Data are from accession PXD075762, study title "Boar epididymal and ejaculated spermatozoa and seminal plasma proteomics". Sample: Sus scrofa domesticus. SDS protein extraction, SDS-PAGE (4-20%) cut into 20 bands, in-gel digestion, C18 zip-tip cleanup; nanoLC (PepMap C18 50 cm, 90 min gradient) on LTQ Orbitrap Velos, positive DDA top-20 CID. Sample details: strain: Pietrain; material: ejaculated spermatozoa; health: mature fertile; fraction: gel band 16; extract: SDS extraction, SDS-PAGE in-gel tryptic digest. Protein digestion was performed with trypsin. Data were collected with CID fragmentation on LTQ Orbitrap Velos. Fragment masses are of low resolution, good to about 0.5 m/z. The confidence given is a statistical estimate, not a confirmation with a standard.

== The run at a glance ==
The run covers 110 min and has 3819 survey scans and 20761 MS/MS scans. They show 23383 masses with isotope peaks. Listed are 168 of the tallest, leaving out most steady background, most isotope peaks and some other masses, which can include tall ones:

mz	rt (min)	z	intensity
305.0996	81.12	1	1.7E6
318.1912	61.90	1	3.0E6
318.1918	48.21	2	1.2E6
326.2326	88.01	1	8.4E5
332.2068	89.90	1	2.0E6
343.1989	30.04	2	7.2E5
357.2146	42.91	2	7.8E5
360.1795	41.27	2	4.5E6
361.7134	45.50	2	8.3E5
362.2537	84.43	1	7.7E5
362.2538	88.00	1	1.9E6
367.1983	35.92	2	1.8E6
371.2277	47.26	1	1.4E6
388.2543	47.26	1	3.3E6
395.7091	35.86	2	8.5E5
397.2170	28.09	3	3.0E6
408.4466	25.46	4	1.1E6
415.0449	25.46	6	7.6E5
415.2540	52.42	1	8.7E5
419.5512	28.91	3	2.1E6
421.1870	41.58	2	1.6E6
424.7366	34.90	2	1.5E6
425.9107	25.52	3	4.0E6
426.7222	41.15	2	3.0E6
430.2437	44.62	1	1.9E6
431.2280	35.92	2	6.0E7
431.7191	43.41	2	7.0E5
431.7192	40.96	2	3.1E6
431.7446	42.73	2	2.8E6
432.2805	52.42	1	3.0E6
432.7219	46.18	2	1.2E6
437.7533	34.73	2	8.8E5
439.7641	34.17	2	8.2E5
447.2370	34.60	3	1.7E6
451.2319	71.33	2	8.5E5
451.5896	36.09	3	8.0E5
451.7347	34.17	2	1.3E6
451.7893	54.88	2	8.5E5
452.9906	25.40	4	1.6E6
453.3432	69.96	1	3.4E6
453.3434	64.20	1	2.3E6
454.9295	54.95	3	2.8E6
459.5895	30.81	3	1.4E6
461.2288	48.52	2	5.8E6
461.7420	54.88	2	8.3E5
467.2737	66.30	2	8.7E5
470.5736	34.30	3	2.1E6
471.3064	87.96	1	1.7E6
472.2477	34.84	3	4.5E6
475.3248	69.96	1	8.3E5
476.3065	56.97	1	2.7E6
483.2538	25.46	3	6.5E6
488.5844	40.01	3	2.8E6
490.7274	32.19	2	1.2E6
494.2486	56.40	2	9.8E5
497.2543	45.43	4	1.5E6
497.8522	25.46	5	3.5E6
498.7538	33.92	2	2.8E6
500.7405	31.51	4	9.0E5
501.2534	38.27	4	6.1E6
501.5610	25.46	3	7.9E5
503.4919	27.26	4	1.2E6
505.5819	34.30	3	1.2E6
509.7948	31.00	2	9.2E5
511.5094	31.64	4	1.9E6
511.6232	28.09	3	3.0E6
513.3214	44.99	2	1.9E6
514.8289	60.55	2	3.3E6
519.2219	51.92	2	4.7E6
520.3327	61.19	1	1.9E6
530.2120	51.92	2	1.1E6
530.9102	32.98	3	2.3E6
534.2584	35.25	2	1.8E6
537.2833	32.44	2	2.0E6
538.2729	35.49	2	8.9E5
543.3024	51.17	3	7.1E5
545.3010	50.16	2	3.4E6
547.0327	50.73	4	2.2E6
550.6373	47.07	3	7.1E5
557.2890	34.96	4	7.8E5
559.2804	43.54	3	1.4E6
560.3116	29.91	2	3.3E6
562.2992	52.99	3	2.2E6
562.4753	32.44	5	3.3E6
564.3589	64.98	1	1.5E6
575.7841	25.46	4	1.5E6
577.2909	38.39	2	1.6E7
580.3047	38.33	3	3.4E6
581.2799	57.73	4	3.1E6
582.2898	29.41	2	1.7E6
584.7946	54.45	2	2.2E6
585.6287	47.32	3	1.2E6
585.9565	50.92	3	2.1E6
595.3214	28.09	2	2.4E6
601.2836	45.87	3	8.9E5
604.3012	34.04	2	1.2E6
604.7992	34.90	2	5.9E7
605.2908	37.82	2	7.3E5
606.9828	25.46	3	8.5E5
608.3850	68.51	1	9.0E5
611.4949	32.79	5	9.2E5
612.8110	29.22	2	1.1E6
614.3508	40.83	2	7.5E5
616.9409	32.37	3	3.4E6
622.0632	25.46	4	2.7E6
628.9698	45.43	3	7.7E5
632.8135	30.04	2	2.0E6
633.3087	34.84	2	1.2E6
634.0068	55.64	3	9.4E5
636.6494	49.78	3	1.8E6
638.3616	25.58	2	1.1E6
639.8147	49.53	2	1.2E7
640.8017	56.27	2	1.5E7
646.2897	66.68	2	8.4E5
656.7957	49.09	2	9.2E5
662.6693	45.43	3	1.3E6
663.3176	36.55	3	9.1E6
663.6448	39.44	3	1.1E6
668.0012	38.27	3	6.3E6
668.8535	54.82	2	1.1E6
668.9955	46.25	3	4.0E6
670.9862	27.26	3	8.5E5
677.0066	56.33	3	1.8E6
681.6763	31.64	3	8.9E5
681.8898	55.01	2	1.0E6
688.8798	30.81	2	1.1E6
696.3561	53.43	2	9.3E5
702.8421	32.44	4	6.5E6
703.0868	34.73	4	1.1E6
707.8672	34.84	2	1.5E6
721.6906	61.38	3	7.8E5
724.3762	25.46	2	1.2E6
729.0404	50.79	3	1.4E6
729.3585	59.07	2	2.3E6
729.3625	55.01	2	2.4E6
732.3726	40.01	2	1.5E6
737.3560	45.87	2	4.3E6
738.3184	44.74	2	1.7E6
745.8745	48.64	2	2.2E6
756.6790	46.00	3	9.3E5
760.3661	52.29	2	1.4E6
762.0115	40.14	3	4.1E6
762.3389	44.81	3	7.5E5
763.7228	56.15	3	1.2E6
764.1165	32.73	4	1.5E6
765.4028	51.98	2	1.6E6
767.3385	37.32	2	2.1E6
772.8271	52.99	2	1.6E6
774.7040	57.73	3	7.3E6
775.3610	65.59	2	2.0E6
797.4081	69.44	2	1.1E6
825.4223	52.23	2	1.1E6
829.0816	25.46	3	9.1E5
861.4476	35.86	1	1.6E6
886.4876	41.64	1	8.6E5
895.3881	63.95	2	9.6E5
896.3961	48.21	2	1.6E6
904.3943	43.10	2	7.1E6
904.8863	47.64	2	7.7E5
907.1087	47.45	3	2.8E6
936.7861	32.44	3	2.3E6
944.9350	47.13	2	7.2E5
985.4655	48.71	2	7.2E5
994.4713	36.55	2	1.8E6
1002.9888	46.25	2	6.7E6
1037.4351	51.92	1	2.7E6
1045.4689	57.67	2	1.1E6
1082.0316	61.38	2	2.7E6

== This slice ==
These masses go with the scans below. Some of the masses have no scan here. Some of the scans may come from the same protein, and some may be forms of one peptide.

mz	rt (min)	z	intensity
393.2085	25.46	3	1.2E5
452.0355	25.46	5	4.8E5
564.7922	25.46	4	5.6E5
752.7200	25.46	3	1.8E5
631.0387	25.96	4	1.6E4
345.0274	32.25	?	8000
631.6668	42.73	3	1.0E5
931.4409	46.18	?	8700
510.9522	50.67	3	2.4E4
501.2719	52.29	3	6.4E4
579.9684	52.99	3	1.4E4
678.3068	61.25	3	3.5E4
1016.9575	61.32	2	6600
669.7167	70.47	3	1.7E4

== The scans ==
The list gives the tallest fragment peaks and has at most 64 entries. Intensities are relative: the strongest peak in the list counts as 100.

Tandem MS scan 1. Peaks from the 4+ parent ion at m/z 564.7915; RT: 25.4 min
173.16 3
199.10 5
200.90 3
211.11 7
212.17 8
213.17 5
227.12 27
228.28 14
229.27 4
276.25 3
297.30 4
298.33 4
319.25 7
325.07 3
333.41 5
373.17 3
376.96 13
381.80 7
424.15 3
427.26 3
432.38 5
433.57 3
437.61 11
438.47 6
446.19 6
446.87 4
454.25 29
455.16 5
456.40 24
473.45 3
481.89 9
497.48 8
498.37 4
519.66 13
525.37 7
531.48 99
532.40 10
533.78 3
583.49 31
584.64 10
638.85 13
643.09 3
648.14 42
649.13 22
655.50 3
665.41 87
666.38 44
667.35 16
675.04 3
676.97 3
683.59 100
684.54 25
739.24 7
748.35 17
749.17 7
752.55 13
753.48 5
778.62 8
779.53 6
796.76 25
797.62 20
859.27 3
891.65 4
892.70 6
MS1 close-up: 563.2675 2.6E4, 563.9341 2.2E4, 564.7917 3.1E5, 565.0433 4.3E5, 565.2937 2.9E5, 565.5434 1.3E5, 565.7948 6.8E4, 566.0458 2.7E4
Peptide call: ARPEPNPEAEGDLKPAKHGSR
Confidence: near certain, 99%
Protein: NADH dehydrogenase [ubiquinone] 1 alpha subcomplex subunit 8 (NDUFA8, F1SLR1)
Fragment annotation: a3 297.30, y3 319.25, y7^2 376.96, b4 454.25, b4 13C 455.16, y4 456.40, b9^2 481.89, y9^2 497.48, y15^3 531.48, y11^2 583.49, y12^2 648.14, y6 655.50, b6 665.41, b6 13C 666.38, y13^2 683.59, y14^2 748.35, y7 752.55, y7 13C 753.48, y15^2 796.76, b8 891.65

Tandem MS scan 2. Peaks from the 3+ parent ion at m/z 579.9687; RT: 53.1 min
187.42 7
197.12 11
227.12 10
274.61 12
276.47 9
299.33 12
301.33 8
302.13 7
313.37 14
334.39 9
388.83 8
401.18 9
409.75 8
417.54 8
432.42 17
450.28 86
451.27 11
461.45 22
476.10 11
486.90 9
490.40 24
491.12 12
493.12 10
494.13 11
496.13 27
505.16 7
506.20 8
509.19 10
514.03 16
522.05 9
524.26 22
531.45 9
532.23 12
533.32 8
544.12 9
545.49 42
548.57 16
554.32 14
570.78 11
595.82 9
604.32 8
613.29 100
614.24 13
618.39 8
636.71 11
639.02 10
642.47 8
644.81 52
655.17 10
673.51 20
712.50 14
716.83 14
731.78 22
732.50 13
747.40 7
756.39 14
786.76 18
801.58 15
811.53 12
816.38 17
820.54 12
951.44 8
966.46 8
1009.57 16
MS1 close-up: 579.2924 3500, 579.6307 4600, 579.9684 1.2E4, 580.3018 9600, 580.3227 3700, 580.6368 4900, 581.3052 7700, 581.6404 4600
Peptide call: ERPVGVLTSSVYGW(diox)R
Confidence: toss-up, 40%
Protein: Cilia and flagella associated protein 90 (CFAP90, A0A4X1TJ73), if the peptide is right
Fragment annotation: y3 450.28, y3 13C 451.27, b10^2 514.03, y4 613.29, y4 13C 614.24, b12^2 644.81, b13^2 673.51, y5 712.50

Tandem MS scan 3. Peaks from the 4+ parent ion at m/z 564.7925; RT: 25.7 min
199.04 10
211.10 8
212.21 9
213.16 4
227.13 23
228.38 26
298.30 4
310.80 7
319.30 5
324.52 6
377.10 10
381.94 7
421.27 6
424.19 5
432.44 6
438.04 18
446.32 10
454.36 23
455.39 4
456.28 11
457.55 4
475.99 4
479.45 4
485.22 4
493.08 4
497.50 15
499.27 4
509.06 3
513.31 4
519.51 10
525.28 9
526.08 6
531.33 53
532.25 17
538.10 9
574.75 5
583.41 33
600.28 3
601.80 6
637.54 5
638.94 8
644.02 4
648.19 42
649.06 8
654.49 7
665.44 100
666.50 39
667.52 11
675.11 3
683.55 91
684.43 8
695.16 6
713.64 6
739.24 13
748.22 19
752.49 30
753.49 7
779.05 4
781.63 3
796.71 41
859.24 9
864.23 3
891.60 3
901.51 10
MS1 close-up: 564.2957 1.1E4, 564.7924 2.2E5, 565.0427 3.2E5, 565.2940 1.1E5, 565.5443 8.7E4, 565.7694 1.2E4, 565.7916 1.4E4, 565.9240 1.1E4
The same precursor as scan 1 and at about the same time. Recurring here: that scan's y7, y9^2, y11^2, y12^2, y13^2, y14^2, y15^2 and y15^3.
Peptide call: ARPEPNPEAEGDLKPAKHGSR
Confidence: near certain, 99%
Protein: NADH dehydrogenase [ubiquinone] 1 alpha subcomplex subunit 8 (NDUFA8, F1SLR1)
Fragment annotation: y3 319.30, b8^2 446.32, b4 454.36, b4 13C 455.39, y4 456.28, y9^2 497.50, y15^3 531.33, y11^2 583.41, y12^2 648.19, b6 665.44, b6 13C 666.50, y13^2 683.55, y14^2 748.22, y7 752.49, y7 13C 753.49, y15^2 796.71, b8 891.60

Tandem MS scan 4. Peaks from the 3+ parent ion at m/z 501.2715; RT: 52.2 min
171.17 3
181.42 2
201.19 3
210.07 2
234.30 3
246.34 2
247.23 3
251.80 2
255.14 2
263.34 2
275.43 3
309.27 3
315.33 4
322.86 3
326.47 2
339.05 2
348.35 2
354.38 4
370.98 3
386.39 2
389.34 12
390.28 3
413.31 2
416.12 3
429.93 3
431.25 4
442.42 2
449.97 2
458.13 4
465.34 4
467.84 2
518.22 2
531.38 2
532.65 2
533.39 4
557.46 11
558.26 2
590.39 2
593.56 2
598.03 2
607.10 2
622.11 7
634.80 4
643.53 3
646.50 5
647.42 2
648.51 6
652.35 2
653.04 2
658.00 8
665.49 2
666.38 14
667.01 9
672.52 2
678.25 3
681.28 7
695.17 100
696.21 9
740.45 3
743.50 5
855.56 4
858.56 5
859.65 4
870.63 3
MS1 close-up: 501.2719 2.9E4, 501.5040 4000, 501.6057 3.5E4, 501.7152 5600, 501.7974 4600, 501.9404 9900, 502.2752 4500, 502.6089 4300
Peptide call: LGW(diox)VRPDLGELSK
Confidence: very likely, 90%
Protein: NADH dehydrogenase [ubiquinone] 1 alpha subcomplex subunit 8 (NDUFA8, F1SLR1)
Fragment annotation: b2 171.17, y2 234.30, b3 389.34, b3 13C 390.28, y8^2 429.93, y5 533.39, y10^2 557.46, y6 646.50, y6 13C 647.42, y11^2 666.38, y12^2 695.17, y7-H2O 743.50, y8 858.56

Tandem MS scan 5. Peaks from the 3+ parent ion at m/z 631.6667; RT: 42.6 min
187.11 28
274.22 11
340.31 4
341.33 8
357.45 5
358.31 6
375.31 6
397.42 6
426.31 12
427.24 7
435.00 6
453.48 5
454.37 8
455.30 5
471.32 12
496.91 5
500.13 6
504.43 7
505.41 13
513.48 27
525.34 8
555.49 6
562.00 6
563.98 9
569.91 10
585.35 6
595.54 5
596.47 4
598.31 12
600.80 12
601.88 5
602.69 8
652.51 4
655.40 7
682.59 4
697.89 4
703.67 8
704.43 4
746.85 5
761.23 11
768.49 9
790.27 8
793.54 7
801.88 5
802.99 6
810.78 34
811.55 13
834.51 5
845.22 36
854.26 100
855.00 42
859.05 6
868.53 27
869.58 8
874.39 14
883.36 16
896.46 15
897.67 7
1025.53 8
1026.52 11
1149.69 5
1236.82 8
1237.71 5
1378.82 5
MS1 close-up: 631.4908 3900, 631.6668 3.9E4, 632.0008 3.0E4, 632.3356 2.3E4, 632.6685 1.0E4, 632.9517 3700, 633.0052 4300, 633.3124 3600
Peptide call: KNDIPSLKEPGFGHVSPA
Confidence: near certain, 99%
Protein: Cilia and flagella associated protein 90 (CFAP90, A0A4X1TJ73)
Fragment annotation: y2 187.11, y3 274.22, b3-H2O 340.31, b3 358.31, y9^2 435.00, b4-NH3 454.37, b4 471.32, b9-H2O^2 504.43, b9^2 513.48, b10^2 562.00, b16^3 569.91, b6 655.40, b14^2 761.23, b7 or y15^2 768.49, b15^2 810.78, b16-H2O^2 845.22, b16^2 854.26, y9 868.53, y9 13C 869.58, y17^2 883.36, b8 896.46, b9 1025.53

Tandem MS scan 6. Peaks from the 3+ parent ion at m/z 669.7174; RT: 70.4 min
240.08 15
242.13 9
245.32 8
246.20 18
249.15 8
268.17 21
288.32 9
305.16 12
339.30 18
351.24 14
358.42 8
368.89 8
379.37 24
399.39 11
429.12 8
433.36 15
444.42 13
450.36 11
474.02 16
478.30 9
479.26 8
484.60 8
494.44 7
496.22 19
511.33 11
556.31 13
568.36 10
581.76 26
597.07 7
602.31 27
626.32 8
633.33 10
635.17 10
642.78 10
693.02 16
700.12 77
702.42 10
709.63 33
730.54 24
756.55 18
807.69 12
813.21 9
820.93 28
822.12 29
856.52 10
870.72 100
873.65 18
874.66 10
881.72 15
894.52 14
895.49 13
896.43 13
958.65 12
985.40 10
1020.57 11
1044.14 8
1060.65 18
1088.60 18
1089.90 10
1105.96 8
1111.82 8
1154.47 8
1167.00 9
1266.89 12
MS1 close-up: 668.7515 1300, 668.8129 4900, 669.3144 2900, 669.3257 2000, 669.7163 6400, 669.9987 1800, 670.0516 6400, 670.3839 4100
Peptide call: PGIVELPTLEDLKVQEVK
Confidence: near certain, 99%
Protein: NADH dehydrogenase [ubiquinone] 1 alpha subcomplex subunit 8 (NDUFA8, F1SLR1)
Fragment annotation: y2 246.20, b3 268.17, b5-H2O 478.30, b5 496.22, y5 602.31, y12^2 700.12, y6 730.54, y13^2 756.55, y14^2 820.93, y15^2 870.72, b16^2 881.72, y8 958.65

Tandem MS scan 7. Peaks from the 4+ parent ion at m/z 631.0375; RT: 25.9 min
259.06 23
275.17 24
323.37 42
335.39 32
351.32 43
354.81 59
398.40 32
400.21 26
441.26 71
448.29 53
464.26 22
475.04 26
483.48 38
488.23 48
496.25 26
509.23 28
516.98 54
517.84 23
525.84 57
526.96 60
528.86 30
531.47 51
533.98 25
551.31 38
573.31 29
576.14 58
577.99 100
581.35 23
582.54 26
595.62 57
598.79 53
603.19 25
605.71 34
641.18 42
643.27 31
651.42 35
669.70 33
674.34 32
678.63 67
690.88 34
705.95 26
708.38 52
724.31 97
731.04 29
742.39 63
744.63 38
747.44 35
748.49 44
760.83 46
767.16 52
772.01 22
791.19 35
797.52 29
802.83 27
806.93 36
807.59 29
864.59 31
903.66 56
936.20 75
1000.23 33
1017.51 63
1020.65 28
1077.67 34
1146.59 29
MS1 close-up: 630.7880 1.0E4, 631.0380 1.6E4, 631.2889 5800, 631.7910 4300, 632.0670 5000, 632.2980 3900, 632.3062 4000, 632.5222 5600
Peptide call: AAAHHYGAQC(cam)DKPNKEFM(ox)LC(cam)R with an M+1 precursor
Confidence: likely, 80%
Other candidates: AAAHHYGAQ(deam)C(cam)DKPNKEFM(ox)LC(cam)R, long shot, 5%
Protein: NADH dehydrogenase [ubiquinone] 1 alpha subcomplex subunit 8 (NDUFA8, F1SLR1)
Fragment annotation (best match): b4 351.32, b7^2 354.81, y3 448.29, b5 488.23, y13^3 581.35, b6 651.42, y16^3 678.63, b7 708.38, y17^3 or y5-H2O 724.31, y5 742.39, y12^2 807.59

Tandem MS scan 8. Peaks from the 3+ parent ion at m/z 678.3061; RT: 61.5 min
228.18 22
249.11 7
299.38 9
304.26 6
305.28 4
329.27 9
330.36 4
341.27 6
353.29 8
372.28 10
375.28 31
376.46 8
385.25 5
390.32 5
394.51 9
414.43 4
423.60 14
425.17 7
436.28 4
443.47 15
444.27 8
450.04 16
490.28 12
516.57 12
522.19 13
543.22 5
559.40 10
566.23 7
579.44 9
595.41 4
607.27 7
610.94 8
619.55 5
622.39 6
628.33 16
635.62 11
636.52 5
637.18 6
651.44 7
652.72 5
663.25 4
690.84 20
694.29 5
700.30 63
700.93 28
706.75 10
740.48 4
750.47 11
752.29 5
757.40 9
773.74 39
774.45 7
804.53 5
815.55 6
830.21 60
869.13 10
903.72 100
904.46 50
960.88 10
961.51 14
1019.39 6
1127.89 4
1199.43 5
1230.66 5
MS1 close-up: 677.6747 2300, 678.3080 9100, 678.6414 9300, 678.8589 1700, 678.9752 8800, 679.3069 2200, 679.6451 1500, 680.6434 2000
Peptide call: INFIFPN(deam)GDKYDGDC(cam)TR
Confidence: very likely, 90%
Protein: MORN repeat containing 2 (MORN2, A0A4X1SXX0)
Fragment annotation: b2 228.18, b3 375.28, b3 13C 376.46, y3 436.28, b5 635.62, b5 13C 636.52, y11^2 651.44, y12-H2O^2 690.84, y13^2 773.74, y14^2 830.21, y15^2 903.72, b8 904.46, y16^2 960.88, b9 1019.39

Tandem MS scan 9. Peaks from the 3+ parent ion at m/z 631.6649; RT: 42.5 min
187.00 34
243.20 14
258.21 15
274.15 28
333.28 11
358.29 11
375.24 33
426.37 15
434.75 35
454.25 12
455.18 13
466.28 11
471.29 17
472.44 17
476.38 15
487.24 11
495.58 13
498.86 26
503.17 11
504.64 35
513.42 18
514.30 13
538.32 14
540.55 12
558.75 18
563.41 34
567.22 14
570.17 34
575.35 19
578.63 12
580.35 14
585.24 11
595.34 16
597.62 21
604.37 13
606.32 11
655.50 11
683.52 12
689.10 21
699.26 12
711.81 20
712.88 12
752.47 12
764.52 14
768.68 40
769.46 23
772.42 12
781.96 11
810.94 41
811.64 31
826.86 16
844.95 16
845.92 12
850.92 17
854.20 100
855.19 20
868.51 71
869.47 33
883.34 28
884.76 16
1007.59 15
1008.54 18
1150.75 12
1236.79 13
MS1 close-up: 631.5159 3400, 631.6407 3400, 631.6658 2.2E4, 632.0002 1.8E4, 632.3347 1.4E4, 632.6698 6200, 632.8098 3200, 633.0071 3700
The same precursor as scan 5 and at about the same time. Shared peaks include scan 5's b4, b9^2, b16^2, y2, y3, y9, y9^2 and y17^2.
Peptide call: KNDIPSLKEPGFGHVSPA
Confidence: near certain, 99%
Protein: Cilia and flagella associated protein 90 (CFAP90, A0A4X1TJ73)
Fragment annotation: y2 187.00, b2 243.20, y3 274.15, b3 358.29, b10^3 375.24, y9^2 434.75, b4-NH3 454.25, b4 471.29, b9^2 513.42, y11^2 563.41, y6 567.22, b13-H2O^2 683.52, y14^2 711.81, y15^2 768.68, b16^2 854.20, y9 868.51, y9 13C 869.47, y17^2 883.34, b9-H2O 1007.59

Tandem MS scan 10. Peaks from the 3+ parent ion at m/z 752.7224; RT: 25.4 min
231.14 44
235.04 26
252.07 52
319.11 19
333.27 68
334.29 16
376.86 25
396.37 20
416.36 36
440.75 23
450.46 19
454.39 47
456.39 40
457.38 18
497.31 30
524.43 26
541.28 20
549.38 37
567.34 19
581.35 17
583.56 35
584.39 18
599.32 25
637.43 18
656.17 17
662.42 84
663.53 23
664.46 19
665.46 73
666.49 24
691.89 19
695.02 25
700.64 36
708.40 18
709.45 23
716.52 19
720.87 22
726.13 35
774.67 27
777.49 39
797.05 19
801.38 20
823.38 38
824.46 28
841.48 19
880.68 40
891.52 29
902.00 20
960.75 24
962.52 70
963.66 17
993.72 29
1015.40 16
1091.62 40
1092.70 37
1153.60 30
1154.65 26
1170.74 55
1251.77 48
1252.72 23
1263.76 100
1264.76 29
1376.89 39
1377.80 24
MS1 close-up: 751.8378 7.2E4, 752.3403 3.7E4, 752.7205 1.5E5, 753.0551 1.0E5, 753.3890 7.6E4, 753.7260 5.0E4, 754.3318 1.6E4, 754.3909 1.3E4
The same neutral mass as scan 3, at another charge and at about the same time. Recurring here: that scan's b4, b6, b8, y4 and y11^2.
Peptide call: ARPEPNPEAEGDLKPAKHGSR
Confidence: near certain, 99%
Protein: NADH dehydrogenase [ubiquinone] 1 alpha subcomplex subunit 8 (NDUFA8, F1SLR1)
Fragment annotation: b6^2 333.27, y7^2 376.86, b4 454.39, y4 456.39, y5-NH3 567.34, y11^2 583.56, a6 or y6-H2O 637.43, b6 665.46, b6 13C 666.49, b20^3 695.02, y8 880.68, b8 891.52, y17^2 902.00, b18-H2O^2 960.75, b9 962.52, b9 13C 963.66, y9 993.72, y19^2 1015.40, b10 1091.62, b12 1263.76, b12 13C 1264.76, b13 1376.89, b13 13C 1377.80

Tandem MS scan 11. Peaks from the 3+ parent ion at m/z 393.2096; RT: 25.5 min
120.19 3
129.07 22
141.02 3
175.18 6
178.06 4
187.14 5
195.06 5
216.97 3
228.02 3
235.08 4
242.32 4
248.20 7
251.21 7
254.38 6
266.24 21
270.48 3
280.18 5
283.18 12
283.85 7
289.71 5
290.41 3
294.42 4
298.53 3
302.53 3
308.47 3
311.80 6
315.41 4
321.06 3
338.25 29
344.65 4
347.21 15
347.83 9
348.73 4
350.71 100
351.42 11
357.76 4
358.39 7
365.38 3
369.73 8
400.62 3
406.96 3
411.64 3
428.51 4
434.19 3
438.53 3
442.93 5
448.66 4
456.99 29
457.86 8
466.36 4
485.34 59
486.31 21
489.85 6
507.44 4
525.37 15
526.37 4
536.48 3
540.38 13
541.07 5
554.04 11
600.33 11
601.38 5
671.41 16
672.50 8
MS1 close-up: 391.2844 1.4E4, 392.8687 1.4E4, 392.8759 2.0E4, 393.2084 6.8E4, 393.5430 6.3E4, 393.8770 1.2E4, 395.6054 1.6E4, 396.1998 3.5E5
Peptide call: AGHLKADFYR
Confidence: near certain, 99%
Protein: Cilia and flagella associated protein 90 (CFAP90, A0A4X1TJ73)
Fragment annotation: imm. F 120.19, b2 129.07, y1 175.18, b3-H2O 248.20, b3 266.24, y2 338.25, b7^2 347.21, y8^3 350.71, y9^3 369.73, y7^2 456.99, y3 485.34, y3 13C 486.31, b5 507.44, y8^2 525.37, y9^2 554.04, y4 600.33, y4 13C 601.38, y5 671.41, y5 13C 672.50

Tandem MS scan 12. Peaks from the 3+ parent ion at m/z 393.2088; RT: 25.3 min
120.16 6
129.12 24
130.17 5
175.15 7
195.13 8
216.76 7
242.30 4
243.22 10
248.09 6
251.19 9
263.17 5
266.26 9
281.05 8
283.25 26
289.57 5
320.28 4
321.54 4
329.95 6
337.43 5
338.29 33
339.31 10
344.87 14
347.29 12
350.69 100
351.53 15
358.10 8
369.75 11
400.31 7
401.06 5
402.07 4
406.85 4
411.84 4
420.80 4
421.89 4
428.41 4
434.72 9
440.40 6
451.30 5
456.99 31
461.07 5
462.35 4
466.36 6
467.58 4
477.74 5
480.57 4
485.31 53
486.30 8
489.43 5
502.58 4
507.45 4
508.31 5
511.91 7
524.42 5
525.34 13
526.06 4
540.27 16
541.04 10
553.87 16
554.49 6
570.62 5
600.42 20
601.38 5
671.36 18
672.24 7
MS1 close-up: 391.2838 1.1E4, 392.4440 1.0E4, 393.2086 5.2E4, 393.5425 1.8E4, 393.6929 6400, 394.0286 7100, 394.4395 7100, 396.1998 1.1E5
Same precursor as scan 11 and at about the same time. Recurring here: that scan's y3, y4, y5, y7^2, y8^2, y8^3, y9^2 and y9^3.
Peptide call: AGHLKADFYR
Confidence: near certain, 99%
Protein: Cilia and flagella associated protein 90 (CFAP90, A0A4X1TJ73)
Fragment annotation: imm. F 120.16, b2 129.12, y1 175.15, y3^2 243.22, b3 266.26, y2-H2O 320.28, y2 338.29, b7^2 347.29, y8^3 350.69, y9^3 369.75, y6^2 400.31, b8^2 420.80, y7^2 456.99, y3 485.31, y3 13C 486.30, b5 507.45, y8^2 525.34, y9^2 553.87, y4 600.42, y4 13C 601.38, y5 671.36, y5 13C 672.24

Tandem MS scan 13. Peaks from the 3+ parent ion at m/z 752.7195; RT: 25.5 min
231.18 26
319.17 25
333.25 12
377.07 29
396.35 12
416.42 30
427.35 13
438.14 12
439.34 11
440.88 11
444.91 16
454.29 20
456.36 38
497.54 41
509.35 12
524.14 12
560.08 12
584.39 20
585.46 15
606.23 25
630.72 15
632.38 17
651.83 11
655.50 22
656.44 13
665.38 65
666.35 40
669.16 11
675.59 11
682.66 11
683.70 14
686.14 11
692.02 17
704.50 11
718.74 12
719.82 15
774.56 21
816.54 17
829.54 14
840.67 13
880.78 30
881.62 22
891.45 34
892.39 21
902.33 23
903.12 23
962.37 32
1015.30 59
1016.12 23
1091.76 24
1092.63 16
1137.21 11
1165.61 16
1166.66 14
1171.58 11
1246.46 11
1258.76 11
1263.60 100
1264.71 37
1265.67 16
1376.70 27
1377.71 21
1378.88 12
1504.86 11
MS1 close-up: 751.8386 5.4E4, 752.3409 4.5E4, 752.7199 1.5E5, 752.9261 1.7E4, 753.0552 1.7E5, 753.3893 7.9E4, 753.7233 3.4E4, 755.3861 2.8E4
Same neutral mass as scan 1, at another charge and at about the same time. The peaks in common include that scan's b4, b6, b8, y3, y4, y6, y9^2 and y13^2.
Peptide call: ARPEPNPEAEGDLKPAKHGSR
Confidence: near certain, 99%
Protein: NADH dehydrogenase [ubiquinone] 1 alpha subcomplex subunit 8 (NDUFA8, F1SLR1)
Fragment annotation: y3 319.17, b6^2 333.25, y8^2 440.88, b4 454.29, y4 456.36, y9^2 497.54, y5 584.39, b12^2 632.38, y6 655.50, b6 665.38, y13^2 683.70, y8 880.78, b8 891.45, b8 13C 892.39, y17^2 902.33, b9 962.37, y19^2 1015.30, y11 1165.61, y11 13C 1166.66, b12 1263.60, b12 13C 1264.71, b13 1376.70, b13 13C 1377.71, b14 1504.86

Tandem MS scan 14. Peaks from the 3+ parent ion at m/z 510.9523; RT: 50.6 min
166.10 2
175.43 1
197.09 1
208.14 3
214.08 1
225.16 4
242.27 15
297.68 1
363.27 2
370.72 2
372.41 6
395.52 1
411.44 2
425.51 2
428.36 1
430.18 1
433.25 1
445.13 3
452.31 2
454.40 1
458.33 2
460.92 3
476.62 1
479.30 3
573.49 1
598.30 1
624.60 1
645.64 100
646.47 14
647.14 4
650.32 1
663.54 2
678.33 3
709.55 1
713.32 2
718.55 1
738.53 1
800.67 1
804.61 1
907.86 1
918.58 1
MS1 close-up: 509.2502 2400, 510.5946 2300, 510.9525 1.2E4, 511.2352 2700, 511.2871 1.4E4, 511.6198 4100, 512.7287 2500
Peptide call: IQPVWIGLHDPQK
Confidence: very likely, 90%
Protein: Rerating family member 4 (REG4, A0A8D1F7Q1)
Fragment annotation: b2-NH3 225.16, b2 242.27, y3 372.41, y11^2 645.64

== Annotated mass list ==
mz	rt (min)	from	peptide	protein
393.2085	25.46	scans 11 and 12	AGHLKADFYR	CFAP90
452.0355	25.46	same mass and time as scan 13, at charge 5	ARPEPNPEAEGDLKPAKHGSR	NDUFA8
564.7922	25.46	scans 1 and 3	ARPEPNPEAEGDLKPAKHGSR	NDUFA8
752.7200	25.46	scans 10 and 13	ARPEPNPEAEGDLKPAKHGSR	NDUFA8
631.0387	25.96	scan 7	AAAHHYGAQC(cam)DKPNKEFM(ox)LC(cam)R with an M+1 precursor (uncertain)	NDUFA8
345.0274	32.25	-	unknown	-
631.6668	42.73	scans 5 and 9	KNDIPSLKEPGFGHVSPA	CFAP90
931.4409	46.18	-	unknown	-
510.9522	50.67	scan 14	IQPVWIGLHDPQK	REG4
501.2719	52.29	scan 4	LGW(diox)VRPDLGELSK	NDUFA8
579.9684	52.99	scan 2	ERPVGVLTSSVYGW(diox)R (only a guess)	CFAP90, if the peptide is right
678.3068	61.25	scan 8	INFIFPN(deam)GDKYDGDC(cam)TR	MORN2
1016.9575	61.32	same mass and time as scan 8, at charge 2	INFIFPN(deam)GDKYDGDC(cam)TR	MORN2
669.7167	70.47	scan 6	PGIVELPTLEDLKVQEVK	NDUFA8

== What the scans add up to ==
- Scans 1, 3, 4, 6, 7, 10 and 13: 4 peptides of NADH dehydrogenase [ubiquinone] 1 alpha subcomplex subunit 8 (NDUFA8, F1SLR1). These scans cover residues 79-96, 104-124, 192-204 and 223-243 of its 249 residues.
- Scans 5, 9, 11 and 12: 2 peptides of Cilia and flagella associated protein 90 (CFAP90, A0A4X1TJ73). These scans cover residues 120-147 of its 147 residues. Scan 2 may belong here too.